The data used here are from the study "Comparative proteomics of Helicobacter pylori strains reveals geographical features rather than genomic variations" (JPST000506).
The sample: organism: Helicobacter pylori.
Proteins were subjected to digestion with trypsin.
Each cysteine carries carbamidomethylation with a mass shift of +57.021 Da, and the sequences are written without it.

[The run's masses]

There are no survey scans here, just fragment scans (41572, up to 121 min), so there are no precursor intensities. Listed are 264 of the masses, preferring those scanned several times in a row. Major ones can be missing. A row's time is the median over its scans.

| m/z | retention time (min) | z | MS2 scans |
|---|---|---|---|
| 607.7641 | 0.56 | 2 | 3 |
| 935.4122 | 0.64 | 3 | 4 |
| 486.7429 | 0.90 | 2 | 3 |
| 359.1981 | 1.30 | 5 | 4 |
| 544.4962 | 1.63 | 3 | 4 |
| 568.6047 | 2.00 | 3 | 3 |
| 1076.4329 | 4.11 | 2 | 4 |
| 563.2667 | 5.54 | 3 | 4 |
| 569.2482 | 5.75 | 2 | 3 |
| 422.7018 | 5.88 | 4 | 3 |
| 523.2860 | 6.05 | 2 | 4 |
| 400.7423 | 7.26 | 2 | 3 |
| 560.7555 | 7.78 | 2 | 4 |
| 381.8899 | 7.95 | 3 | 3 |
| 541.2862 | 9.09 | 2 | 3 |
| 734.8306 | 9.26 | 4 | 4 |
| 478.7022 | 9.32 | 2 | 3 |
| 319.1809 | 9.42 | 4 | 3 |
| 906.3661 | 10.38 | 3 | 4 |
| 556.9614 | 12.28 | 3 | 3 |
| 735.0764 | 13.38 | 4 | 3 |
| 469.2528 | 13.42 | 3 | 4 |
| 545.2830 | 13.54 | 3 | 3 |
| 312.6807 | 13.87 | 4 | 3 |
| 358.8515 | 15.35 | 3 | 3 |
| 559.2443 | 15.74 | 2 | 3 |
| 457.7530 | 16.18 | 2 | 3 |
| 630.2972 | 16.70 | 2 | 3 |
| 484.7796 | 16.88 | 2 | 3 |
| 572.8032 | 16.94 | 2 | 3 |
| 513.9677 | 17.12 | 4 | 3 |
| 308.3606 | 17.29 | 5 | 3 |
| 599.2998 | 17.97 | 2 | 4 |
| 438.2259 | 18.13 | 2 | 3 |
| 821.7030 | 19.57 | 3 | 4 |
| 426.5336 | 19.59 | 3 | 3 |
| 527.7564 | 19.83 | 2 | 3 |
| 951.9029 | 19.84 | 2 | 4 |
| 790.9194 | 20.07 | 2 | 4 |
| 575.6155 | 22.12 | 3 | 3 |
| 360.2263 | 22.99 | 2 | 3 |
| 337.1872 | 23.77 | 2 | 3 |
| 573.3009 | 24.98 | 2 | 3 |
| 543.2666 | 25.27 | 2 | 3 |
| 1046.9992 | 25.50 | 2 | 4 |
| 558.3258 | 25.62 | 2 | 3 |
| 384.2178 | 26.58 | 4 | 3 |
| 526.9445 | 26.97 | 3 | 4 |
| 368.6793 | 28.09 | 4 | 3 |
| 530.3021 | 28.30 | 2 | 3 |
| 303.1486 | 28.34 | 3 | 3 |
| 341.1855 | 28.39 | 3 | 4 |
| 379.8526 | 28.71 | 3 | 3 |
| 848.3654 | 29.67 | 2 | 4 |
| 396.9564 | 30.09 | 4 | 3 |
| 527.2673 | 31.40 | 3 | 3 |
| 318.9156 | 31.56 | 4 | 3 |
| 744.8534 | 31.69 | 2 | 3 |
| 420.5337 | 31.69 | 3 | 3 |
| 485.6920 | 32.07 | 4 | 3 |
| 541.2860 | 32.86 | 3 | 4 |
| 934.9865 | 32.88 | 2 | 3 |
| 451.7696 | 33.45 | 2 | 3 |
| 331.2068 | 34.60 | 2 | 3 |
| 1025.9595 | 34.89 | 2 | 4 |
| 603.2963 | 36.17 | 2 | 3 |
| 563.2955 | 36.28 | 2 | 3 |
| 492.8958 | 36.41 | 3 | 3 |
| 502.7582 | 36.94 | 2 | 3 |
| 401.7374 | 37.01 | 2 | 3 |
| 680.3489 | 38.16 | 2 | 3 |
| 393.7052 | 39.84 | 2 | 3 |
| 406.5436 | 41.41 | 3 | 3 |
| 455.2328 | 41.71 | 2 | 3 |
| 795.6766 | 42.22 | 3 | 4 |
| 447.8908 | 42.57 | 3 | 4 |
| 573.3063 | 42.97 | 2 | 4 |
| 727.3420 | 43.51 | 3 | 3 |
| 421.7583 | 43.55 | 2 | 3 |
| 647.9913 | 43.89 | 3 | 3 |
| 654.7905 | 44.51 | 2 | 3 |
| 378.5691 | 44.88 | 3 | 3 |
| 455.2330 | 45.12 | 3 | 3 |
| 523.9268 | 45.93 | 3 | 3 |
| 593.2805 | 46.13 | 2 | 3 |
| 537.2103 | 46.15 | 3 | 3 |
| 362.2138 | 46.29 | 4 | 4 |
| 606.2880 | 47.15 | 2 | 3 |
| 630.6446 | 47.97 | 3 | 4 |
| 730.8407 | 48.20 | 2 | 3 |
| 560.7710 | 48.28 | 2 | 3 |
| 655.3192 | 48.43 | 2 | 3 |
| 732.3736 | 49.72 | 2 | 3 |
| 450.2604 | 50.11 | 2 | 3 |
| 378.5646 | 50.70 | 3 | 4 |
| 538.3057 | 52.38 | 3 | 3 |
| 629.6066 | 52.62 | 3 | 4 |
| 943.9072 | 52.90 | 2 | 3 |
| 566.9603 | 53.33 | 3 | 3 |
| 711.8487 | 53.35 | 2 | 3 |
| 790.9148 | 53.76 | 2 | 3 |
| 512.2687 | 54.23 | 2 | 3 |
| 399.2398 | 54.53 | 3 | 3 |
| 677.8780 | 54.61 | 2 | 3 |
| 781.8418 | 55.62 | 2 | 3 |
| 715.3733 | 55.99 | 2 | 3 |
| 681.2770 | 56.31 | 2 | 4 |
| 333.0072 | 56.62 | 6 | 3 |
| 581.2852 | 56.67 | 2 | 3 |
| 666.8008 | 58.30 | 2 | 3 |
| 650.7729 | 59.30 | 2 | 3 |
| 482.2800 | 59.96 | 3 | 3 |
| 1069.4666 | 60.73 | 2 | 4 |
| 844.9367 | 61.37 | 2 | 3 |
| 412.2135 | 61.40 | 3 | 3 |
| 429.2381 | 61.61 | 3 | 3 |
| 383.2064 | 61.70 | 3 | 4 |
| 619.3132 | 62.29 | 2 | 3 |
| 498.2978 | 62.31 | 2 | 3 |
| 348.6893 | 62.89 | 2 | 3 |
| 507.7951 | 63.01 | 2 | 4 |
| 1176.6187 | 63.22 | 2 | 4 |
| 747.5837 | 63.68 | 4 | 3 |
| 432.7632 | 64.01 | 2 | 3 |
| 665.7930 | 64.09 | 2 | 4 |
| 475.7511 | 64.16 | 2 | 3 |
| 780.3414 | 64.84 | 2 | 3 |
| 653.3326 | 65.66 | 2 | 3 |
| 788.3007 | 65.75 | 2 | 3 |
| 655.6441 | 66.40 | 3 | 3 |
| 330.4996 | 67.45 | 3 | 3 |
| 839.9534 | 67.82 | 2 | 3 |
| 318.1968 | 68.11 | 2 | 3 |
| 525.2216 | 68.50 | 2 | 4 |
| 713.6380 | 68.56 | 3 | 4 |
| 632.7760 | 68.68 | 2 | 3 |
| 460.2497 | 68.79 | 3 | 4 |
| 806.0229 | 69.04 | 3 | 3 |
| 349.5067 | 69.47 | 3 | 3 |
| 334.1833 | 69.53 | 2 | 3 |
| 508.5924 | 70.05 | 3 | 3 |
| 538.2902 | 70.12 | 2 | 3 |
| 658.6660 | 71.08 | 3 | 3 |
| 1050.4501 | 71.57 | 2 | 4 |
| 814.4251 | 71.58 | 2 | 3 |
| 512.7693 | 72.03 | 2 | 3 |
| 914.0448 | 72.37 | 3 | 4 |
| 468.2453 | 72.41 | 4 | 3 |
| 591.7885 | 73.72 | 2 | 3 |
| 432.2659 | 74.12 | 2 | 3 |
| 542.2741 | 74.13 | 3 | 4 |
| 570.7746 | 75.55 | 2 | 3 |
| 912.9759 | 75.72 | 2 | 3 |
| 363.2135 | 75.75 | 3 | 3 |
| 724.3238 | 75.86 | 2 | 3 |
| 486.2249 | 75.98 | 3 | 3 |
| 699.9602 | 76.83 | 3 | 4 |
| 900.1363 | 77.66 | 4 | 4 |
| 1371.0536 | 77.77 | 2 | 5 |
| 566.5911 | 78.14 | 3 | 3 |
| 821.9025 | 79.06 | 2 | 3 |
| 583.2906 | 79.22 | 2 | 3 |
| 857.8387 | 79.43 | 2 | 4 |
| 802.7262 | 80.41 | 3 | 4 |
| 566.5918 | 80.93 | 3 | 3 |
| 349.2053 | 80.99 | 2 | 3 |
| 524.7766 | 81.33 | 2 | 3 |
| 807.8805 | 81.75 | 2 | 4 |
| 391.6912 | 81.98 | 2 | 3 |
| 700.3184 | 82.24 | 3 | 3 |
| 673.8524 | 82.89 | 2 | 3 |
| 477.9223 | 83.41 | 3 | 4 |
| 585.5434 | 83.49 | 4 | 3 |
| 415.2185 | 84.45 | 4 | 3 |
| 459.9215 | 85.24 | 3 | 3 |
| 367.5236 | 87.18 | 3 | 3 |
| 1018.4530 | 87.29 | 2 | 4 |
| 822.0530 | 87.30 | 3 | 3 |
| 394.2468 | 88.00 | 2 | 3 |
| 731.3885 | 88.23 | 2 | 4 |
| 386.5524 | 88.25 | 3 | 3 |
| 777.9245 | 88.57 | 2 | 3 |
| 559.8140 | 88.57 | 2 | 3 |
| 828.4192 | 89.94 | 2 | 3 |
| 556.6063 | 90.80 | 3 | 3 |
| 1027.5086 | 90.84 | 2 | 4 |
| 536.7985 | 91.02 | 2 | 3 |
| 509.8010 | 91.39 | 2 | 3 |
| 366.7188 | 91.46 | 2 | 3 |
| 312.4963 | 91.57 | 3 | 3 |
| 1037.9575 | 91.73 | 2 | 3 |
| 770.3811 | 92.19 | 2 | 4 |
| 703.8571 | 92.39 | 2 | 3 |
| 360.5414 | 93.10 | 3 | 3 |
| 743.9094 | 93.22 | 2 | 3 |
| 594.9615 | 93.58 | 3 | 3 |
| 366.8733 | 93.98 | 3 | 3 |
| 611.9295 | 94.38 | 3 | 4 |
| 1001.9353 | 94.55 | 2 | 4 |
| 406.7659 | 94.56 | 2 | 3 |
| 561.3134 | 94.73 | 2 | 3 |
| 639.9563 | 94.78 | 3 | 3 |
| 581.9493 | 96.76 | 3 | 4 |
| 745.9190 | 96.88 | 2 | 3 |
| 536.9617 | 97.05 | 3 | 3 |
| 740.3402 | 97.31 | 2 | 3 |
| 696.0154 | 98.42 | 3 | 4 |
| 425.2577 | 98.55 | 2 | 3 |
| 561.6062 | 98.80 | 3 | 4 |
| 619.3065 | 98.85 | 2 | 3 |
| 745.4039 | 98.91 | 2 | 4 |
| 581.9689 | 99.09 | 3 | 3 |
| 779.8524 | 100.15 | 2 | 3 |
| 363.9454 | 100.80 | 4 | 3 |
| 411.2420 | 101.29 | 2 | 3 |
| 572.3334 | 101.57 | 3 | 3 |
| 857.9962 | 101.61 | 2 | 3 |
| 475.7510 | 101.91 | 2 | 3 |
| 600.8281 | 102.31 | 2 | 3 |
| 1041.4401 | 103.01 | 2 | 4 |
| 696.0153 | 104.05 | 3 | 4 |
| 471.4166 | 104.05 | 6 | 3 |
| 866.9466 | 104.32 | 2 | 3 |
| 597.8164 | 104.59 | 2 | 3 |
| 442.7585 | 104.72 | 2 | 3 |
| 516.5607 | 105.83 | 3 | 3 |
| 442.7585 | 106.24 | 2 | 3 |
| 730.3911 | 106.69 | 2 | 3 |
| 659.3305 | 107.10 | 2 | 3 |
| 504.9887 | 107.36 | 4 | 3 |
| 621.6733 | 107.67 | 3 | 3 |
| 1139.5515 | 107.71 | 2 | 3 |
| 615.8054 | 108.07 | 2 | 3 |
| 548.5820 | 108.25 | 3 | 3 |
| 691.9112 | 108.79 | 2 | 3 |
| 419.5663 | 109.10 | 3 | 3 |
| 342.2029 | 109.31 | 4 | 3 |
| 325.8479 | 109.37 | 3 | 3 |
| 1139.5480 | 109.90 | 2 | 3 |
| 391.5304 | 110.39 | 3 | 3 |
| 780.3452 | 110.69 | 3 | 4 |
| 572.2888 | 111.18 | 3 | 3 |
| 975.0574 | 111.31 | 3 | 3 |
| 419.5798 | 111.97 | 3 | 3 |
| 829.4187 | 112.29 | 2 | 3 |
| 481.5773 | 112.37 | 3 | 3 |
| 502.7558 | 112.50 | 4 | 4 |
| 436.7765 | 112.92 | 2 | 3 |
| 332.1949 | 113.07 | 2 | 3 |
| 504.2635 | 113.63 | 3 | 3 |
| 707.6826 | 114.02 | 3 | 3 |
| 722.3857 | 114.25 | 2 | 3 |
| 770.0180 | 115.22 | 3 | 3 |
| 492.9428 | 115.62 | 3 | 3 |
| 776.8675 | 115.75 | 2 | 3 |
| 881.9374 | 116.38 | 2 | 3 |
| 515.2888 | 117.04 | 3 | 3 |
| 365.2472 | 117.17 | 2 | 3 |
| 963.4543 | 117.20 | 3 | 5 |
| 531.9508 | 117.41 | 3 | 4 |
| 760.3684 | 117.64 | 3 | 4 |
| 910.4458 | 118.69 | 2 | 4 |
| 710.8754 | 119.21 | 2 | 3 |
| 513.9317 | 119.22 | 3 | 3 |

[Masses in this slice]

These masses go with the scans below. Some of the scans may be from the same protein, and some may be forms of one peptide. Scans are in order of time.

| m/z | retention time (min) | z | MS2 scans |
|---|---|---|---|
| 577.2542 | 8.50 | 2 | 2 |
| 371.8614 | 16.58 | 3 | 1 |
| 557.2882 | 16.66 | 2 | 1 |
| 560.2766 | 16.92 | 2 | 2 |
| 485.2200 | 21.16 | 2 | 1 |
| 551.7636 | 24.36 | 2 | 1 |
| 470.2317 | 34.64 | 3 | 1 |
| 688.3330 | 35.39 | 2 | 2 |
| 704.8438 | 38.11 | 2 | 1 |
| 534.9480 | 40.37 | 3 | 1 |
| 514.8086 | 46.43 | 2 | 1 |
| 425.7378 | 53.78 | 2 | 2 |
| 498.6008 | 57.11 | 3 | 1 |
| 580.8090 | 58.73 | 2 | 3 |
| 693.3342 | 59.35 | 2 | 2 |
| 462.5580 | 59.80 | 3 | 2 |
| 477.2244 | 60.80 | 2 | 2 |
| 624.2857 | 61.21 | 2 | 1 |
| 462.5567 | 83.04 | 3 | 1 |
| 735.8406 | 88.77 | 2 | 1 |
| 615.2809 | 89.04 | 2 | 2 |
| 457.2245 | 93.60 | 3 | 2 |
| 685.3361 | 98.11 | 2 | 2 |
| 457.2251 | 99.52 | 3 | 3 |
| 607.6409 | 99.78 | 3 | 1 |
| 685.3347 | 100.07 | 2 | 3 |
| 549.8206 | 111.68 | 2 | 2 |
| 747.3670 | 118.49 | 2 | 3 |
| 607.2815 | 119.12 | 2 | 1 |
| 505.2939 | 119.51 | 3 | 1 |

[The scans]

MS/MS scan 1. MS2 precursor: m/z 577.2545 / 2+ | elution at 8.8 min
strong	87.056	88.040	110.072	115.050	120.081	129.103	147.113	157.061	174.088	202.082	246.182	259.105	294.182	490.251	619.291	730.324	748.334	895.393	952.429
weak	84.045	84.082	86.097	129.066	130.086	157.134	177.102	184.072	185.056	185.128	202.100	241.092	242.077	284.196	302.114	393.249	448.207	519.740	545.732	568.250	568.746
Putative IDs: {"NSGFEEDEVK": 0.99}
From: a variant or close relative of Plasminogen-binding protein PgbB (pgbB, O25534)
Annotated peaks: 84.045 -> imm(E-H2O) | 84.082 -> imm(K-NH3) | 87.056 -> a1 | 88.040 -> imm(D) | 120.081 -> imm(F) | 129.103 -> y1-H2O | 130.086 -> y1-NH3 | 147.113 -> y1 | 174.088 -> a2 | 184.072 -> b2-H2O | 185.056 -> b2-NH3 | 202.082 -> b2 | 241.092 -> b3-H2O | 242.077 -> b3-NH3 | 246.182 -> y2 | 259.105 -> b3 | 448.207 -> y7^2+ | 490.251 -> y4 | 568.250 -> precursor-H2O^2+ | 568.746 -> precursor-NH3^2+ | 619.291 -> y5 | 730.324 -> y6-H2O | 748.334 -> y6 | 895.393 -> y7 | 952.429 -> y8

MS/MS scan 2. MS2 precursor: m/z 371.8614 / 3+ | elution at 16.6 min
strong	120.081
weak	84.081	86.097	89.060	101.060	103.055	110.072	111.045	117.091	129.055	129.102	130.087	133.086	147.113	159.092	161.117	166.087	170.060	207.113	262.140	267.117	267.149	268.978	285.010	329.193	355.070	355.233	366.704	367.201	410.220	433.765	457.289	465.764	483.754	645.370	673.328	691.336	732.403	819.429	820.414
Putative IDs: {"FFSSNRLDK": 0.99}
From: Plasminogen-binding protein PgbB (pgbB, O25534)
Annotated peaks: 84.081 -> imm(K-NH3) | 86.097 -> imm(L/I) | 120.081 -> imm(F) | 129.102 -> y1-H2O | 130.087 -> y1-NH3 | 147.113 -> y1 | 262.140 -> y2 | 267.149 -> a2 | 366.704 -> y6^2+ | 410.220 -> y7^2+ | 483.754 -> y8^2+ | 645.370 -> y5 | 732.403 -> y6 | 819.429 -> y7

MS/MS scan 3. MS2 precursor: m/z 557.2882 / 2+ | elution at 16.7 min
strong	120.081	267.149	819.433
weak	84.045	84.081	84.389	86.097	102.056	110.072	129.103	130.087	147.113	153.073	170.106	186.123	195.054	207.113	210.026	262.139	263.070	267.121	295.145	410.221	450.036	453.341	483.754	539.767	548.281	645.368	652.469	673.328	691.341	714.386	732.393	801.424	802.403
The same neutral mass as scan 2, at another charge and at about the same time. Shared peaks include that scan's y1, y2, y5, y6, y7, y7^2+ and y8^2+.
Putative IDs: {"FFSSNRLDK": 0.99}
From: Plasminogen-binding protein PgbB (pgbB, O25534)
Annotated peaks: 84.081 -> imm(K-NH3) | 86.097 -> imm(L/I) | 120.081 -> imm(F) | 129.103 -> y1-H2O | 130.087 -> y1-NH3 | 147.113 -> y1 | 262.139 -> y2 | 267.149 -> a2 | 295.145 -> b2 | 410.221 -> y7^2+ | 483.754 -> y8^2+ | 548.281 -> precursor-H2O^2+ | 645.368 -> y5 | 714.386 -> y6-H2O | 732.393 -> y6 | 801.424 -> y7-H2O | 802.403 -> y7-NH3 | 819.433 -> y7

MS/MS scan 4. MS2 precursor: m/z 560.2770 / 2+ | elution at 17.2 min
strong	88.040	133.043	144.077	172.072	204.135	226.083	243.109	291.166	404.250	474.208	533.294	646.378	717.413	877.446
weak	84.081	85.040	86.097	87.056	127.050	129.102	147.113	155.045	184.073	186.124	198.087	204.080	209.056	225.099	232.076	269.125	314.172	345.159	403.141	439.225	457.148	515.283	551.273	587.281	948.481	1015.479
Putative IDs: {"NGACAIEISGK": 0.99}
From: Chaperone protein DnaK (dnaK, P55994)
Annotated peaks: 84.081 -> imm(K-NH3) | 86.097 -> imm(L/I) | 87.056 -> a1 | 129.102 -> y1-H2O | 133.043 -> imm(C(cam)) | 144.077 -> a2 | 147.113 -> y1 | 155.045 -> b2-NH3 | 172.072 -> b2 | 186.124 -> y2-H2O | 204.080 -> int. AC-CO | 204.135 -> y2 | 225.099 -> b3-H2O | 226.083 -> b3-NH3 | 232.076 -> int. AC | 243.109 -> b3 | 291.166 -> y3 | 314.172 -> int. AIE | 345.159 -> int. CAI | 403.141 -> b4 | 404.250 -> y4 | 439.225 -> y8^2+ | 457.148 -> b5-NH3 | 515.283 -> y5-H2O | 533.294 -> y5 | 551.273 -> precursor-H2O^2+ | 646.378 -> y6 | 717.413 -> y7 | 877.446 -> y8 | 948.481 -> y9

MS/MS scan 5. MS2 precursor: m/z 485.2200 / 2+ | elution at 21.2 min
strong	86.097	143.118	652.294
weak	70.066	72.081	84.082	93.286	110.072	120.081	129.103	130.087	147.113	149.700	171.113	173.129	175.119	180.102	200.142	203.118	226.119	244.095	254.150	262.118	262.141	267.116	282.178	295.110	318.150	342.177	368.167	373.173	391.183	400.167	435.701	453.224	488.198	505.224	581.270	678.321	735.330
Putative IDs: {"GLM[+15.9949]FNEDK": 0.99}
From: Chaperone protein DnaK (dnaK, P55994)
Annotated peaks: 84.082 -> imm(K-NH3) | 86.097 -> imm(L/I) | 120.081 -> imm(F) | 129.103 -> y1-H2O | 130.087 -> y1-NH3 | 143.118 -> a2 | 147.113 -> y1 | 171.113 -> b2 | 244.095 -> int. NE | 254.150 -> b3-CH4SO | 262.118 -> int. FN | 262.141 -> y2 | 267.116 -> int. M[+15.9949]F-CO | 295.110 -> int. M[+15.9949]F | 318.150 -> b3 | 368.167 -> y6-CH4SO^2+ | 373.173 -> y3-H2O | 391.183 -> y3 | 400.167 -> y6^2+ | 453.224 -> precursor-CH4SO^2+ | 488.198 -> y4-NH3 | 505.224 -> y4 | 652.294 -> y5 | 735.330 -> y6-CH4SO

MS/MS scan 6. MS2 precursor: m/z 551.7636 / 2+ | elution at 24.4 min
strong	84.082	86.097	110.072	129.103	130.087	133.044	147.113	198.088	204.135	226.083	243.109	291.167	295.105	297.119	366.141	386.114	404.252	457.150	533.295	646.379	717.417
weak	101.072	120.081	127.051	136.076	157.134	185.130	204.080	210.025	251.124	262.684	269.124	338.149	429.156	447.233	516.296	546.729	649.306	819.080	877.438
Relative to scan 4, the neutral mass is about 17.03 Da lighter. Recurring here: scan 4's y1, y2, y3, y4, y5, y6 and y7. Shifted by that mass: scan 4's b3 to 226.083, b4 to 386.114.
Putative IDs: {"N[-17.0265]GACAIEISGK": 0.70, "something unlisted": 0.30}
From: Chaperone protein DnaK (dnaK, P55994), if the peptide is right
Annotated peaks: 84.082 -> imm(K-NH3) | 86.097 -> imm(L/I) | 127.051 -> a2 | 129.103 -> y1-H2O | 130.087 -> y1-NH3 | 133.044 -> imm(C(cam)) | 147.113 -> y1 | 157.134 -> int. AI-CO | 185.130 -> int. AI | 198.088 -> a3 | 204.135 -> y2 | 226.083 -> b3 | 291.167 -> y3 | 386.114 -> b4 | 404.252 -> y4 | 429.156 -> a5 | 457.150 -> b5 | 533.295 -> y5 | 646.379 -> y6 | 717.417 -> y7

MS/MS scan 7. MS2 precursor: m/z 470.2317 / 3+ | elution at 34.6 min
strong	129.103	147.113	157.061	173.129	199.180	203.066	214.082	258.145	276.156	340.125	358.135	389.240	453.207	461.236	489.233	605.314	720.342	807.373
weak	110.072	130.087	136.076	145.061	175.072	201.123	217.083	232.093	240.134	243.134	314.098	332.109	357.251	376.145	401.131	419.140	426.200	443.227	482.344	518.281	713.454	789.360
Putative IDs: {"ISGSSGLSDSEIEK": 0.99}
From: Chaperone protein DnaK (dnaK, P55994)
Annotated peaks: 129.103 -> y1-H2O | 130.087 -> y1-NH3 | 145.061 -> int. SG | 147.113 -> y1 | 157.061 -> int. SS-H2O | 173.129 -> a2 | 175.072 -> int. SS | 201.123 -> b2 | 203.066 -> int. SD | 214.082 -> int. SGS-H2O | 217.083 -> int. SE | 232.093 -> int. SGS | 240.134 -> b3-H2O | 243.134 -> int. EI | 258.145 -> b3 | 276.156 -> y2 | 314.098 -> int. DSE-H2O | 332.109 -> int. DSE | 389.240 -> y3 | 419.140 -> int. SDSE | 461.236 -> a6 | 489.233 -> b6 | 518.281 -> y4 | 605.314 -> y5 | 720.342 -> y6 | 789.360 -> y7-H2O | 807.373 -> y7

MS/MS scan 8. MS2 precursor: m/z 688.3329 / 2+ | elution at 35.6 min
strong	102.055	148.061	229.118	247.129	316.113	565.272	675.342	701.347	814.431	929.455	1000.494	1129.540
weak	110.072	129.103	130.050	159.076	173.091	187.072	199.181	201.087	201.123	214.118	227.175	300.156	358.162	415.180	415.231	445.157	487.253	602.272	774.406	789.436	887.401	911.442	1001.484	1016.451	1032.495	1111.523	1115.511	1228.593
Putative IDs: {"KKDDDVIDAEVE": 0.99}
From: Chaperone protein DnaK (dnaK, P55994)
Annotated peaks: 102.055 -> imm(E) | 130.050 -> y1-H2O | 148.061 -> y1 | 159.076 -> int. DA-CO | 173.091 -> int. AE-CO | 187.072 -> int. DA | 201.087 -> int. AE | 229.118 -> y2-H2O | 247.129 -> y2 | 300.156 -> int. IDA | 316.113 -> int. DAE | 358.162 -> y3-H2O | 415.180 -> int. DAEV | 445.157 -> int. DDDV | 487.253 -> b4 | 565.272 -> b10^2+ | 602.272 -> b5 | 701.347 -> b6 | 814.431 -> b7 | 911.442 -> b8-H2O | 929.455 -> b8 | 1000.494 -> b9 | 1111.523 -> b10-H2O | 1129.540 -> b10

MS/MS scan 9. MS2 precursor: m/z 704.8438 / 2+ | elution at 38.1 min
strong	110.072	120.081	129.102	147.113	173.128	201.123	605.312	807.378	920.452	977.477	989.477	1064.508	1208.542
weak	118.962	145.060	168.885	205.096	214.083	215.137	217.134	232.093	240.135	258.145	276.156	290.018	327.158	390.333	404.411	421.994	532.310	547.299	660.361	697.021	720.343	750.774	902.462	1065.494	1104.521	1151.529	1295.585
The same neutral mass as scan 7, at another charge, but 3 min later. Recurring here: scan 7's b2, b3, y1, y2, y5, y6 and y7.
Putative IDs: {"ISGSSGLSDSEIEK": 0.99}
From: Chaperone protein DnaK (dnaK, P55994)
Annotated peaks: 129.102 -> y1-H2O | 145.060 -> int. SG | 147.113 -> y1 | 173.128 -> a2 | 201.123 -> b2 | 214.083 -> int. SGS-H2O | 232.093 -> int. SGS | 240.135 -> b3-H2O | 258.145 -> b3 | 276.156 -> y2 | 605.312 -> y5 | 720.343 -> y6 | 807.378 -> y7 | 902.462 -> y8-H2O | 920.452 -> y8 | 977.477 -> y9 | 1064.508 -> y10 | 1151.529 -> y11 | 1208.542 -> y12 | 1295.585 -> y13

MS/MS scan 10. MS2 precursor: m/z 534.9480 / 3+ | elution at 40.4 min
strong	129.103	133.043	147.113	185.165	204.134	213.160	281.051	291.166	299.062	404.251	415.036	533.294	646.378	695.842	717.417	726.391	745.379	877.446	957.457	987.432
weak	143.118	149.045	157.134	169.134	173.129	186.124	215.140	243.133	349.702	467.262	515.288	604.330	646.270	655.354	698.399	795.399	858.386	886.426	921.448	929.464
Relative to scan 4, the neutral mass is about 483.28 Da heavier. Recurring here: scan 4's y1, y2, y3, y4, y5, y6, y7 and y8. Shifted by that mass: scan 4's b2 to 655.354 (b6 here), b3 to 726.391 (b7 here), b4 to 886.426 (b8 here).
Putative IDs: {"IVDRNGACAIEISGK": 0.99}
From: Chaperone protein DnaK (dnaK, P55994)
Annotated peaks: 129.103 -> y1-H2O | 133.043 -> imm(C(cam)) | 147.113 -> y1 | 185.165 -> a2 | 186.124 -> y2-H2O | 204.134 -> y2 | 213.160 -> b2 | 215.140 -> int. IE-CO | 243.133 -> int. IE | 291.166 -> y3 | 404.251 -> y4 | 467.262 -> b4-NH3 | 515.288 -> y5-H2O | 533.294 -> y5 | 646.378 -> y6 | 655.354 -> b6 | 695.842 -> y13^2+ | 698.399 -> a7 | 717.417 -> y7 | 726.391 -> b7 | 745.379 -> y14^2+ | 877.446 -> y8 | 886.426 -> b8 | 929.464 -> a9 | 957.457 -> b9

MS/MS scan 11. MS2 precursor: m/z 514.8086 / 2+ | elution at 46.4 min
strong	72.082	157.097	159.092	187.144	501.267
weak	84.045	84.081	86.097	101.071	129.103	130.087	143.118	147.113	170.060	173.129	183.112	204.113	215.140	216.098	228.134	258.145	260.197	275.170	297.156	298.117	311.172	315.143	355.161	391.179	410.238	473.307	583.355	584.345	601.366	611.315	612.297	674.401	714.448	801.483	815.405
Putative IDs: {"VGASIQGGVLK": 0.99}
From: Chaperone protein DnaK (dnaK, P55994)
Annotated peaks: 72.082 -> imm(V) | 84.045 -> imm(Q-NH3) | 84.081 -> imm(K-NH3) | 86.097 -> imm(L/I) | 101.071 -> imm(Q) | 129.103 -> a2 | 130.087 -> y1-NH3 | 147.113 -> y1 | 157.097 -> b2 | 216.098 -> int. GAS | 228.134 -> b3 | 260.197 -> y2 | 297.156 -> b4-H2O | 410.238 -> b5-H2O | 473.307 -> y5 | 584.345 -> y6-NH3 | 601.366 -> y6 | 714.448 -> y7 | 801.483 -> y8

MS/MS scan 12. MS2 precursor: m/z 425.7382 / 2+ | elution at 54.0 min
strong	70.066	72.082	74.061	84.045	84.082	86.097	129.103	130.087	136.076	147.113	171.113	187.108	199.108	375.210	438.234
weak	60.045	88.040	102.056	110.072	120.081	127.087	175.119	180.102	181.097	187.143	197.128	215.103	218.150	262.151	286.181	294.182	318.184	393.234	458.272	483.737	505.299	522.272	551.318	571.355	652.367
Putative IDs: {"TPTIGSFK": 0.99}
From: Plasminogen-binding protein PgbB (pgbB, O25534)
Annotated peaks: 60.045 -> imm(S) | 70.066 -> imm(P) | 74.061 -> a1 | 84.082 -> imm(K-NH3) | 86.097 -> imm(L/I) | 120.081 -> imm(F) | 129.103 -> y1-H2O | 130.087 -> y1-NH3 | 147.113 -> y1 | 171.113 -> a2 | 181.097 -> b2-H2O | 199.108 -> b2 | 294.182 -> y2 | 375.210 -> y7^2+ | 438.234 -> y4 | 551.318 -> y5 | 652.367 -> y6

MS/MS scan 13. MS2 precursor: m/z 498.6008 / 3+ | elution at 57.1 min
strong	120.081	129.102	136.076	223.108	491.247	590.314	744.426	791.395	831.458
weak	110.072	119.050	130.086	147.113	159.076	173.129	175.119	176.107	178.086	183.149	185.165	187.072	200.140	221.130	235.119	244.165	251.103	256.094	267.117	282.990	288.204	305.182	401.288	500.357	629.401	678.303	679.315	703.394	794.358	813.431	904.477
Putative IDs: {"FTDKGEILVGESAK": 0.90}
From: Chaperone protein DnaK (dnaK, P55994)
Annotated peaks: 120.081 -> imm(F) | 129.102 -> y1-H2O | 130.086 -> y1-NH3 | 147.113 -> y1 | 200.140 -> y2-H2O | 221.130 -> a2 | 305.182 -> y3 | 491.247 -> y5 | 590.314 -> y6 | 678.303 -> b6 | 703.394 -> y7 | 791.395 -> b7 | 904.477 -> b8

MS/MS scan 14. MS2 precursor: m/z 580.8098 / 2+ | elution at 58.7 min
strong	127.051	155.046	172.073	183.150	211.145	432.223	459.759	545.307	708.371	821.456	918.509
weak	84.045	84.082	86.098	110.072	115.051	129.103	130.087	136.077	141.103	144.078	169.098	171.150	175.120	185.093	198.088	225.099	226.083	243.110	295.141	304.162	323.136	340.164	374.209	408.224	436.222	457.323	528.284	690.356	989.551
Putative IDs: {"GNAPIYLQER": 0.90}
From: Plasminogen-binding protein PgbB (pgbB, O25534)
Annotated peaks: 84.045 -> imm(E-H2O) | 86.098 -> imm(L/I) | 136.077 -> imm(Y) | 141.103 -> int. AP-CO | 144.078 -> a2 | 155.046 -> b2-NH3 | 169.098 -> int. AP | 172.073 -> b2 | 175.120 -> y1 | 183.150 -> int. PI-CO | 211.145 -> int. PI | 225.099 -> b3-H2O | 226.083 -> b3-NH3 | 243.110 -> b3 | 304.162 -> y2 | 323.136 -> b4-NH3 | 340.164 -> b4 | 374.209 -> int. PIY | 432.223 -> y3 | 436.222 -> b5-NH3 | 459.759 -> y7^2+ | 528.284 -> y4-NH3 | 545.307 -> y4 | 690.356 -> y5-H2O | 708.371 -> y5 | 821.456 -> y6 | 918.509 -> y7 | 989.551 -> y8

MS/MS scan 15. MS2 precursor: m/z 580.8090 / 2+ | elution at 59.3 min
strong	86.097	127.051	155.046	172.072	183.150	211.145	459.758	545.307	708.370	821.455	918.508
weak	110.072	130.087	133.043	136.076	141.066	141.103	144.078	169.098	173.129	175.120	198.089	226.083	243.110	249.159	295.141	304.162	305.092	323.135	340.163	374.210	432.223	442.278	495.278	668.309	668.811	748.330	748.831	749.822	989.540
The same precursor as scan 14. The peaks in common include scan 14's y2, y3, y4, y5, y6, y7, y7^2+ and y8.
Putative IDs: {"GNAPIYLQER": 0.99}
From: Plasminogen-binding protein PgbB (pgbB, O25534)
Annotated peaks: 86.097 -> imm(L/I) | 136.076 -> imm(Y) | 141.103 -> int. AP-CO | 144.078 -> a2 | 155.046 -> b2-NH3 | 169.098 -> int. AP | 172.072 -> b2 | 175.120 -> y1 | 183.150 -> int. PI-CO | 211.145 -> int. PI | 226.083 -> b3-NH3 | 243.110 -> b3 | 304.162 -> y2 | 323.135 -> b4-NH3 | 340.163 -> b4 | 374.210 -> int. PIY | 432.223 -> y3 | 459.758 -> y7^2+ | 495.278 -> y8^2+ | 545.307 -> y4 | 708.370 -> y5 | 821.455 -> y6 | 918.508 -> y7 | 989.540 -> y8

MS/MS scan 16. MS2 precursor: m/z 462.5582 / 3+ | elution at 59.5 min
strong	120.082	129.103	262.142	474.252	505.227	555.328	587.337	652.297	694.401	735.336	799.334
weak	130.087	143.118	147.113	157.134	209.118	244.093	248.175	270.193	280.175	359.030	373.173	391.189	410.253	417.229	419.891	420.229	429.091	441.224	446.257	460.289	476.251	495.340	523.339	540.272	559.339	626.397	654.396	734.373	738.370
Compared with scan 5, the neutral mass is about 416.23 Da heavier. Shared peaks include scan 5's y1, y2, y3, y4 and y5. Moved by the same mass: scan 5's b2 to 587.337 (b5 here), b3 to 734.373 (b6 here).
Putative IDs: {"RIM[+15.9949]GLM[+15.9949]FNEDK": 0.99}
From: Chaperone protein DnaK (dnaK, P55994)
Annotated peaks: 120.082 -> imm(F) | 129.103 -> y1-H2O | 130.087 -> y1-NH3 | 147.113 -> y1 | 209.118 -> b3^2+ | 244.093 -> int. NE | 262.142 -> y2 | 270.193 -> b2 | 373.173 -> y3-H2O | 391.189 -> y3 | 410.253 -> b4-CH4SO | 417.229 -> b3 | 441.224 -> b7^2+ | 446.257 -> a4 | 474.252 -> b4 | 505.227 -> y4 | 523.339 -> b5-CH4SO | 559.339 -> a5 | 587.337 -> b5 | 652.297 -> y5 | 734.373 -> b6 | 735.336 -> y6-CH4SO | 799.334 -> y6

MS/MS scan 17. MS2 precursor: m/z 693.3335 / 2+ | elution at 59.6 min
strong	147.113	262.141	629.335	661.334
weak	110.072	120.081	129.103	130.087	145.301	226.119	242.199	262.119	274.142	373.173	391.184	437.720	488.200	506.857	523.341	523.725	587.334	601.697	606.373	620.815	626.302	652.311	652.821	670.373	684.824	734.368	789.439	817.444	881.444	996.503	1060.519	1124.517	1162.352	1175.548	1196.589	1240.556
Same neutral mass as scan 16, at another charge and at about the same time. Recurring here: scan 16's b5, b6, y1, y2 and y3.
Putative IDs: {"RIM[+15.9949]GLM[+15.9949]FNEDK": 0.99}
From: Chaperone protein DnaK (dnaK, P55994)
Annotated peaks: 120.081 -> imm(F) | 129.103 -> y1-H2O | 130.087 -> y1-NH3 | 147.113 -> y1 | 242.199 -> a2 | 262.141 -> y2 | 373.173 -> y3-H2O | 391.184 -> y3 | 488.200 -> y4-NH3 | 587.334 -> b5 | 661.334 -> precursor-CH4SO^2+ | 670.373 -> b6-CH4SO | 684.824 -> precursor-NH3^2+ | 734.368 -> b6 | 817.444 -> b7-CH4SO | 881.444 -> b7 | 1124.517 -> b9 | 1175.548 -> b10-CH4SO

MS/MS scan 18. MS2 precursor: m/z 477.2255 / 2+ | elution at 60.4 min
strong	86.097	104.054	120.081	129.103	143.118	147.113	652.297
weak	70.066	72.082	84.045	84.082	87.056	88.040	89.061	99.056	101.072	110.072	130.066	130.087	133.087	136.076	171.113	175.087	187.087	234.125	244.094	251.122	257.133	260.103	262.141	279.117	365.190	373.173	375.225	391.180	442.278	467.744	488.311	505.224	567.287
Relative to scan 5, this peptide measures about 15.99 Da lighter. The peaks in common include that scan's b2, y1, y2, y3, y4 and y5.
Putative IDs: {"GLMFNEDK": 0.99}
From: Chaperone protein DnaK (dnaK, P55994)
Annotated peaks: 84.045 -> imm(E-H2O) | 84.082 -> imm(K-NH3) | 86.097 -> imm(L/I) | 87.056 -> imm(N) | 88.040 -> imm(D) | 104.054 -> imm(M) | 120.081 -> imm(F) | 129.103 -> y1-H2O | 130.087 -> y1-NH3 | 143.118 -> a2 | 147.113 -> y1 | 171.113 -> b2 | 244.094 -> int. NE | 251.122 -> int. MF-CO | 262.141 -> y2 | 279.117 -> int. MF | 373.173 -> y3-H2O | 391.180 -> y3 | 505.224 -> y4 | 652.297 -> y5

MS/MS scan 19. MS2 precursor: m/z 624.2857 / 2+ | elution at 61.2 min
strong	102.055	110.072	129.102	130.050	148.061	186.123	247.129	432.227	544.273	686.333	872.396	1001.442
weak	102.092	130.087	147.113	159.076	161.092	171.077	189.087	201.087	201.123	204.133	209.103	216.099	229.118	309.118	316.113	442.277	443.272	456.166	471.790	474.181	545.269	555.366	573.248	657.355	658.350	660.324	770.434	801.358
Relative to scan 8, the neutral mass is about 128.09 Da lighter. The peaks in common include scan 8's y1 and y2. Shifted by that mass: that scan's b5 to 474.181 (b4 here), b6 to 573.248 (b5 here), b7 to 686.333 (b6 here), b8 to 801.358 (b7 here), b9 to 872.396 (b8 here).
Putative IDs: {"KDDDVIDAEVE": 0.99}
From: Chaperone protein DnaK (dnaK, P55994)
Annotated peaks: 102.055 -> imm(E) | 130.050 -> y1-H2O | 148.061 -> y1 | 201.087 -> int. AE | 229.118 -> y2-H2O | 247.129 -> y2 | 316.113 -> int. DAE | 456.166 -> b4-H2O | 474.181 -> b4 | 573.248 -> b5 | 686.333 -> b6 | 801.358 -> b7 | 872.396 -> b8 | 1001.442 -> b9

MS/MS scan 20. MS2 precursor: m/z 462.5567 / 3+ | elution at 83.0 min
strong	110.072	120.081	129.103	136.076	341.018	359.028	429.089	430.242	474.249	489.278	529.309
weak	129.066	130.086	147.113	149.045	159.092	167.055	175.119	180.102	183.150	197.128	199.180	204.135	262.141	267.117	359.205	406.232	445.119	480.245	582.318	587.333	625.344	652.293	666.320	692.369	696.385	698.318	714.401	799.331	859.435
The same neutral mass as scan 17, at another charge, but 23 min later. The peaks in common include scan 17's b5, y1 and y2.
Putative IDs: {"RIM[+15.9949]GLM[+15.9949]FNEDK": 0.99}
From: Chaperone protein DnaK (dnaK, P55994)
Annotated peaks: 120.081 -> imm(F) | 129.103 -> y1-H2O | 130.086 -> y1-NH3 | 147.113 -> y1 | 262.141 -> y2 | 474.249 -> b4 | 587.333 -> b5 | 652.293 -> y5 | 799.331 -> y6
Likely co-fragmented peptide: KPWNVAYVAPSR (3+), giving 175.119 -> y1 | 359.205 -> y3 | 430.242 -> y4 | 529.309 -> y5 | 625.344 -> b5 | 692.369 -> y6 | 696.385 -> b6

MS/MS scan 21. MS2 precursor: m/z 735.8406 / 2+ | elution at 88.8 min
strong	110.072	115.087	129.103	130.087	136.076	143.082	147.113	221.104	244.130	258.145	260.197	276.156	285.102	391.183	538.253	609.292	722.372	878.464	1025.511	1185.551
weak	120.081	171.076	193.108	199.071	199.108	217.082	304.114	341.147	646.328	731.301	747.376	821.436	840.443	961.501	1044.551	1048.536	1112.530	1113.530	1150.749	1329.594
Putative IDs: {"AATDSM[+15.9949]GVIAFDEK": 0.99}
From: Tryptophan--tRNA ligase (trpS, A0A7K1NZZ0)
Annotated peaks: 115.087 -> a2 | 120.081 -> imm(F) | 129.103 -> y1-H2O | 130.087 -> y1-NH3 | 143.082 -> b2 | 147.113 -> y1 | 199.071 -> int. TD-H2O | 217.082 -> int. TD | 244.130 -> b3 | 258.145 -> y2-H2O | 276.156 -> y2 | 304.114 -> int. TDS | 341.147 -> b4-H2O | 391.183 -> y3 | 538.253 -> y4 | 609.292 -> y5 | 722.372 -> y6 | 731.301 -> b8-H2O | 821.436 -> y7 | 878.464 -> y8 | 961.501 -> y9-CH4SO | 1025.511 -> y9 | 1048.536 -> y10-CH4SO | 1112.530 -> y10 | 1113.530 -> y10 M+1

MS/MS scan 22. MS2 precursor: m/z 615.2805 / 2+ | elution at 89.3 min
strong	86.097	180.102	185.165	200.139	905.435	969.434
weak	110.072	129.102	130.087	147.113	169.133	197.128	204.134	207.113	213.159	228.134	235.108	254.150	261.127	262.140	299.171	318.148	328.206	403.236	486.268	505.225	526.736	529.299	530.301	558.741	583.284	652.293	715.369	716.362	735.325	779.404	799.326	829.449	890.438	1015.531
Against scan 20, the neutral mass is about 156.10 Da lighter. Recurring here: that scan's y1, y2, y5 and y6. Shifted by that mass: that scan's b4 to 318.148 (b3 here).
Putative IDs: {"IM[+15.9949]GLM[+15.9949]FNEDK": 0.99}
From: Chaperone protein DnaK (dnaK, P55994)
Annotated peaks: 86.097 -> imm(L/I) | 129.102 -> y1-H2O | 130.087 -> y1-NH3 | 147.113 -> y1 | 197.128 -> b2-CH4SO | 254.150 -> b3-CH4SO | 261.127 -> b2 | 262.140 -> y2 | 318.148 -> b3 | 505.225 -> y4 | 526.736 -> y9-CH4SO^2+ | 558.741 -> y9^2+ | 583.284 -> precursor-CH4SO^2+ | 652.293 -> y5 | 735.325 -> y6-CH4SO | 799.326 -> y6 | 905.435 -> y8-CH4SO | 969.434 -> y8

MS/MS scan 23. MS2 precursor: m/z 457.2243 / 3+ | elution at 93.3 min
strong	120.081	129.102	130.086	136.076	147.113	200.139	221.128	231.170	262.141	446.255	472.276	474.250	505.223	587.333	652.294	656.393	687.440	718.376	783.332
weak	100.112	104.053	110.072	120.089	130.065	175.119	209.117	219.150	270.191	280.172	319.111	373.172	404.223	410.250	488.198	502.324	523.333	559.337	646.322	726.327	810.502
Relative to scan 20, the neutral mass is about 16.00 Da lighter. The peaks in common include that scan's b4, b5, y1, y2 and y5. Moved by the same mass: that scan's y6 to 783.332.
Putative IDs: {"RIM[+15.9949]GLMFNEDK": 0.99}
From: Chaperone protein DnaK (dnaK, P55994)
Annotated peaks: 104.053 -> imm(M) | 120.081 -> imm(F) | 129.102 -> y1-H2O | 130.086 -> y1-NH3 | 147.113 -> y1 | 209.117 -> b3^2+ | 262.141 -> y2 | 270.191 -> b2 | 373.172 -> y3-H2O | 410.250 -> b4-CH4SO | 446.255 -> a4 | 474.250 -> b4 | 488.198 -> y4-NH3 | 505.223 -> y4 | 523.333 -> b5-CH4SO | 559.337 -> a5 | 587.333 -> b5 | 652.294 -> y5 | 718.376 -> b6 | 783.332 -> y6

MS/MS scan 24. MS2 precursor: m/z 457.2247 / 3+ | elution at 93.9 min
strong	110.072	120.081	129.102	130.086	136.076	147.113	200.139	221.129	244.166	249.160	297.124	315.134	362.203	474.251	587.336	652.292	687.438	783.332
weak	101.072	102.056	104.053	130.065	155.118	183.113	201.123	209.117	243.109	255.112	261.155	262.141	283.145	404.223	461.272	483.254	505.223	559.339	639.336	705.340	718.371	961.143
Same precursor as scan 23. Shared peaks include scan 23's b4, b5, b6, y1, y2, y4, y5 and y6.
Putative IDs: {"RIM[+15.9949]GLMFNEDK": 0.99}
From: Chaperone protein DnaK (dnaK, P55994)
Annotated peaks: 102.056 -> imm(E) | 104.053 -> imm(M) | 120.081 -> imm(F) | 129.102 -> y1-H2O | 130.086 -> y1-NH3 | 147.113 -> y1 | 209.117 -> b3^2+ | 262.141 -> y2 | 474.251 -> b4 | 505.223 -> y4 | 559.339 -> a5 | 587.336 -> b5 | 652.292 -> y5 | 718.371 -> b6 | 783.332 -> y6

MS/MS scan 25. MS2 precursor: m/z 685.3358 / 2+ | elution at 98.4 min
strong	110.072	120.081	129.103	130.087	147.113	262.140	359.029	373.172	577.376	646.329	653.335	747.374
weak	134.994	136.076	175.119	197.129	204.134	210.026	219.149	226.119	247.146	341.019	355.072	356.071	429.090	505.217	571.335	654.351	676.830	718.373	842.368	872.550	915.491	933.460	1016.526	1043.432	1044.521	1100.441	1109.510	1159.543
The same neutral mass as scan 24, in a different charge state, but 4 min later. A modification may sit on another residue here, which would move the fragments between the two sites. Shared peaks include that scan's b6, y1, y2 and y4.
Putative IDs: {"RIMGLM[+15.9949]FNEDK": 0.95, "RIM[+15.9949]GLMFNEDK": 0.05}
From: Chaperone protein DnaK (dnaK, P55994)
Annotated peaks (first sequence): 120.081 -> imm(F) | 129.103 -> y1-H2O | 130.087 -> y1-NH3 | 147.113 -> y1 | 262.140 -> y2 | 373.172 -> y3-H2O | 505.217 -> y4 | 571.335 -> b5 | 653.335 -> precursor-CH4SO^2+ | 676.830 -> precursor-NH3^2+ | 718.373 -> b6 | 915.491 -> b8-CH4SO | 1044.521 -> b9-CH4SO

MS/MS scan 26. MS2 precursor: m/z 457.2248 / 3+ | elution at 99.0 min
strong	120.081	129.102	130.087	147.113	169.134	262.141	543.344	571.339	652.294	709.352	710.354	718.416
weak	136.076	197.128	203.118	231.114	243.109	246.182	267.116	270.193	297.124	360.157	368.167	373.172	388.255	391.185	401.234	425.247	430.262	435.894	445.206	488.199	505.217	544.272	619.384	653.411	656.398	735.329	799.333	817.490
The same precursor as scan 24, but 5 min later. A modification may sit on another residue here, which would move the fragments between the two sites. Shared peaks include scan 24's y1, y2 and y5.
Putative IDs: {"RIMGLM[+15.9949]FNEDK": 0.99}
From: Chaperone protein DnaK (dnaK, P55994)
Annotated peaks: 120.081 -> imm(F) | 129.102 -> y1-H2O | 130.087 -> y1-NH3 | 147.113 -> y1 | 262.141 -> y2 | 270.193 -> b2 | 373.172 -> y3-H2O | 391.185 -> y3 | 401.234 -> b3 | 435.894 -> precursor-CH4SO^3+ | 488.199 -> y4-NH3 | 543.344 -> a5 | 571.339 -> b5 | 652.294 -> y5 | 735.329 -> y6-CH4SO | 799.333 -> y6

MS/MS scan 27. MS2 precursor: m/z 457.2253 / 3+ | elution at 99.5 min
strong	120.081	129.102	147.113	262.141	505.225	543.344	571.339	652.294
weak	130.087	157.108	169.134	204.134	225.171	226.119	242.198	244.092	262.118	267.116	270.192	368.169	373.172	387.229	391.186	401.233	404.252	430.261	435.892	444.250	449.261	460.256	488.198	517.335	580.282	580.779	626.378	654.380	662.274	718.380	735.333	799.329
Same precursor as scan 26. Shared peaks include scan 26's b2, b3, b5, y1, y2, y3, y5 and y6.
Putative IDs: {"RIMGLM[+15.9949]FNEDK": 0.99}
From: Chaperone protein DnaK (dnaK, P55994)
Annotated peaks: 120.081 -> imm(F) | 129.102 -> y1-H2O | 130.087 -> y1-NH3 | 147.113 -> y1 | 242.198 -> a2 | 244.092 -> int. NE | 262.118 -> int. FN | 262.141 -> y2 | 270.192 -> b2 | 373.172 -> y3-H2O | 391.186 -> y3 | 401.233 -> b3 | 435.892 -> precursor-CH4SO^3+ | 488.198 -> y4-NH3 | 505.225 -> y4 | 543.344 -> a5 | 571.339 -> b5 | 652.294 -> y5 | 654.380 -> b6-CH4SO | 718.380 -> b6 | 735.333 -> y6-CH4SO | 799.329 -> y6

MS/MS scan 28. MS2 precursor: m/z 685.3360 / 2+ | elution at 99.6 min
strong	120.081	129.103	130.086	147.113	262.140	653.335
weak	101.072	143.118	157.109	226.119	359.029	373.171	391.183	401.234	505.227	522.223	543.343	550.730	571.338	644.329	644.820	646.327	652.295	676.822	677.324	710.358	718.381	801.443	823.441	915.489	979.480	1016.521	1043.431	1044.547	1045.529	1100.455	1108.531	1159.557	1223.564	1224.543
Same precursor as scan 25. Recurring here: that scan's b5, b6, y1, y2 and y4.
Putative IDs: {"RIMGLM[+15.9949]FNEDK": 0.99}
From: Chaperone protein DnaK (dnaK, P55994)
Annotated peaks: 120.081 -> imm(F) | 129.103 -> y1-H2O | 130.086 -> y1-NH3 | 147.113 -> y1 | 262.140 -> y2 | 373.171 -> y3-H2O | 391.183 -> y3 | 401.234 -> b3 | 505.227 -> y4 | 543.343 -> a5 | 571.338 -> b5 | 652.295 -> y5 | 653.335 -> precursor-CH4SO^2+ | 676.822 -> precursor-NH3^2+ | 677.324 -> precursor-NH3^2+ M+1 | 718.381 -> b6 | 801.443 -> b7-CH4SO | 915.489 -> b8-CH4SO | 979.480 -> b8 | 1108.531 -> b9 | 1159.557 -> b10-CH4SO | 1223.564 -> b10

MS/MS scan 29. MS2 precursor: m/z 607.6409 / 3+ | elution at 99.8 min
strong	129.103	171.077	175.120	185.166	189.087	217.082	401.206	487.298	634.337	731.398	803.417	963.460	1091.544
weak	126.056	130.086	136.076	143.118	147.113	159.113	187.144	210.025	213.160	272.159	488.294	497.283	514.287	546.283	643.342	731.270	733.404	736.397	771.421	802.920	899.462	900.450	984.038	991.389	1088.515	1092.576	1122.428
Putative IDs: {"SETGIEIKN[+0.9840]DVM[+15.9949]ALQR": 0.90}
From: Chaperone protein DnaK (dnaK, P55994)
Annotated peaks: 175.120 -> y1 | 189.087 -> a2 | 217.082 -> b2 | 272.159 -> int. TGI | 401.206 -> int. ETGI | 487.298 -> y4 | 546.283 -> y9^2+ | 634.337 -> y5 | 733.404 -> y6 | 802.920 -> y14^2+ | 899.462 -> y8-CH4SO | 963.460 -> y8 | 1088.515 -> b10 | 1091.544 -> y9

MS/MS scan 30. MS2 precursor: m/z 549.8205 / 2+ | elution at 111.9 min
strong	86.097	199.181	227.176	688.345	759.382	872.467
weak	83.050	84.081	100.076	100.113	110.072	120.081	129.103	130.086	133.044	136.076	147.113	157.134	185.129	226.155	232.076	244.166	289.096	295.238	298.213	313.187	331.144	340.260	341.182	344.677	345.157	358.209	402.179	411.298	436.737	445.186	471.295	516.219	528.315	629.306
Putative IDs: {"LLLACGINPK": 0.99}
From: Tryptophan--tRNA ligase (trpS, A0A7K1NZZ0)
Annotated peaks: 84.081 -> imm(K-NH3) | 86.097 -> imm(L/I) | 129.103 -> y1-H2O | 130.086 -> y1-NH3 | 133.044 -> imm(C(cam)) | 147.113 -> y1 | 157.134 -> int. LA-CO | 185.129 -> int. LA | 199.181 -> a2 | 226.155 -> y2-H2O | 227.176 -> b2 | 232.076 -> int. AC | 244.166 -> y2 | 289.096 -> int. ACG | 298.213 -> int. LLA | 331.144 -> int. CGI | 340.260 -> b3 | 341.182 -> y3-NH3 | 344.677 -> y6^2+ | 345.157 -> int. LAC | 358.209 -> y3 | 402.179 -> int. LACG | 411.298 -> b4 | 436.737 -> y8^2+ | 445.186 -> int. CGIN | 471.295 -> y4 | 528.315 -> y5 | 688.345 -> y6 | 759.382 -> y7 | 872.467 -> y8

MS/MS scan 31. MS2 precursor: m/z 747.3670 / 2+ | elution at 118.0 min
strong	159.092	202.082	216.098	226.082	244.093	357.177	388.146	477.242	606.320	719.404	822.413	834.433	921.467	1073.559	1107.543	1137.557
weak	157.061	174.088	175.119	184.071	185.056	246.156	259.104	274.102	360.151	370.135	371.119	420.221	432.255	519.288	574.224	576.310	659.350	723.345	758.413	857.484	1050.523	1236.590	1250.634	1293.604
Putative IDs: {"NEISEVVM[+15.9949]VGGSTR": 0.99}
From: Chaperone protein DnaK (dnaK, P55994)
Annotated peaks: 175.119 -> y1 | 216.098 -> a2 | 226.082 -> b2-H2O | 244.093 -> b2 | 357.177 -> b3 | 420.221 -> y4 | 477.242 -> y5 | 576.310 -> y6 | 659.350 -> y7-CH4SO | 723.345 -> y7 | 758.413 -> y8-CH4SO | 822.413 -> y8 | 857.484 -> y9-CH4SO | 1050.523 -> y10 | 1073.559 -> y11-CH4SO | 1137.557 -> y11 | 1250.634 -> y12
Likely co-fragmented peptide: NSGEWSDLSSSVAR (2+), giving 202.082 -> b2 | 246.156 -> y2 | 259.104 -> b3 | 388.146 -> b4 | 432.255 -> y4 | 519.288 -> y5 | 574.224 -> b5 | 606.320 -> y6 | 719.404 -> y7 | 834.433 -> y8 | 921.467 -> y9 | 1107.543 -> y10 | 1236.590 -> y11 | 1293.604 -> y12

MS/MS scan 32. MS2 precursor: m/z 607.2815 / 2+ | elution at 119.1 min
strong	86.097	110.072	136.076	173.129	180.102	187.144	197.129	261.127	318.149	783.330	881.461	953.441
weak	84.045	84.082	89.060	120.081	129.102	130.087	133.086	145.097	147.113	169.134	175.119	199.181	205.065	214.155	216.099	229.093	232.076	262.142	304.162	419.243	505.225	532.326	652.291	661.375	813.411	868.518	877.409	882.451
Against scan 22, the neutral mass is about 16.00 Da lighter. Shared peaks include scan 22's b2, b3, y1, y2, y4 and y5. Moved by the same mass: that scan's y6 to 783.330, y8 to 953.441.
Putative IDs: {"IM[+15.9949]GLMFNEDK": 0.99}
From: Chaperone protein DnaK (dnaK, P55994)
Annotated peaks: 84.045 -> imm(E-H2O) | 84.082 -> imm(K-NH3) | 86.097 -> imm(L/I) | 120.081 -> imm(F) | 129.102 -> y1-H2O | 130.087 -> y1-NH3 | 147.113 -> y1 | 197.129 -> b2-CH4SO | 261.127 -> b2 | 262.142 -> y2 | 318.149 -> b3 | 505.225 -> y4 | 652.291 -> y5 | 783.330 -> y6 | 953.441 -> y8

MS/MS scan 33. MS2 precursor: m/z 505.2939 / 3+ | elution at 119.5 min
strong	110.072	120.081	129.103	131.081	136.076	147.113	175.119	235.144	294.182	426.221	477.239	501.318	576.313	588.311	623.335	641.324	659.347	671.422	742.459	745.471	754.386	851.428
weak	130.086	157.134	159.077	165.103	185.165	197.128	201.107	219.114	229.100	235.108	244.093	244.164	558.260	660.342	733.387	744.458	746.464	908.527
Putative IDs: {"ATKEAGTIAGLNVLR": 0.90}
From: Chaperone protein DnaK (dnaK, P55994)
Annotated peaks: 175.119 -> y1 | 501.318 -> y4 | 641.324 -> b7-H2O | 671.422 -> y6 | 742.459 -> y7

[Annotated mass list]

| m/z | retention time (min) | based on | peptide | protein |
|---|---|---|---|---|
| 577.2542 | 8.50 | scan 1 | NSGFEEDEVK | a variant or close relative of pgbB |
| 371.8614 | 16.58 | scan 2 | FFSSNRLDK | pgbB |
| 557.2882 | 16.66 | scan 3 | FFSSNRLDK | pgbB |
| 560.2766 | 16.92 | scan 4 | NGACAIEISGK | dnaK |
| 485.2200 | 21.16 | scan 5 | GLM[+15.9949]FNEDK | dnaK |
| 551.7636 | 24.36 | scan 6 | N[-17.0265]GACAIEISGK (uncertain) | dnaK, if the peptide is right |
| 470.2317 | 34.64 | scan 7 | ISGSSGLSDSEIEK | dnaK |
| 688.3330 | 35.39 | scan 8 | KKDDDVIDAEVE | dnaK |
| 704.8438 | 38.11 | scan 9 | ISGSSGLSDSEIEK | dnaK |
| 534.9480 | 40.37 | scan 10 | IVDRNGACAIEISGK | dnaK |
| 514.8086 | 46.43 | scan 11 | VGASIQGGVLK | dnaK |
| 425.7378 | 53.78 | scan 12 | TPTIGSFK | pgbB |
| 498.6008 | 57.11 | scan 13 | FTDKGEILVGESAK | dnaK |
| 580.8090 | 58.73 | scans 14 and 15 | GNAPIYLQER | pgbB |
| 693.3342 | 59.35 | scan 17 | RIM[+15.9949]GLM[+15.9949]FNEDK | dnaK |
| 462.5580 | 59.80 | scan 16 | RIM[+15.9949]GLM[+15.9949]FNEDK | dnaK |
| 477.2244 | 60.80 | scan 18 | GLMFNEDK | dnaK |
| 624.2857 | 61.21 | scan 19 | KDDDVIDAEVE | dnaK |
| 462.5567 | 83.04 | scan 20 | RIM[+15.9949]GLM[+15.9949]FNEDK | dnaK |
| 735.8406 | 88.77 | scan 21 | AATDSM[+15.9949]GVIAFDEK | trpS |
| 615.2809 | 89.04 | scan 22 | IM[+15.9949]GLM[+15.9949]FNEDK | dnaK |
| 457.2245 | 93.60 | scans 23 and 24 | RIM[+15.9949]GLMFNEDK | dnaK |
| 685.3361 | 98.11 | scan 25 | RIMGLM[+15.9949]FNEDK (site uncertain) | dnaK |
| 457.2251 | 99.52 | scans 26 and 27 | RIMGLM[+15.9949]FNEDK | dnaK |
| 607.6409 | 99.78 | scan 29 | SETGIEIKN[+0.9840]DVM[+15.9949]ALQR | dnaK |
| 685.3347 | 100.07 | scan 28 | RIMGLM[+15.9949]FNEDK | dnaK |
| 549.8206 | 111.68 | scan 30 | LLLACGINPK | trpS |
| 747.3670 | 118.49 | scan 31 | NEISEVVM[+15.9949]VGGSTR | dnaK |
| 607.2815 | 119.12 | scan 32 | IM[+15.9949]GLMFNEDK | dnaK |
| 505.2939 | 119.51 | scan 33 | ATKEAGTIAGLNVLR | dnaK |

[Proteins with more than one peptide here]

- Scans 1, 2, 3, 12, 14 and 15: 4 peptides of Plasminogen-binding protein PgbB (pgbB, O25534) or of its close relatives.
- Scans 4, 5, 7, 8, 9, 10, 11, 13, 16, 17, 18, 19, 20, 22, 23, 24, 25, 26, 27, 28, 29, 31, 32 and 33: 13 peptides of Chaperone protein DnaK (dnaK, P55994). These scans cover residues 42-55, 71-81, 93-107, 152-166, 240-255, 326-339, 367-377, 495-508 and 609-620 of its 620 residues. Scan 6 may belong here too.
- Scans 21 and 30: 2 peptides of Tryptophan--tRNA ligase (trpS, A0A7K1NZZ0). These scans cover residues 66-75 and 223-236 of its 326 residues.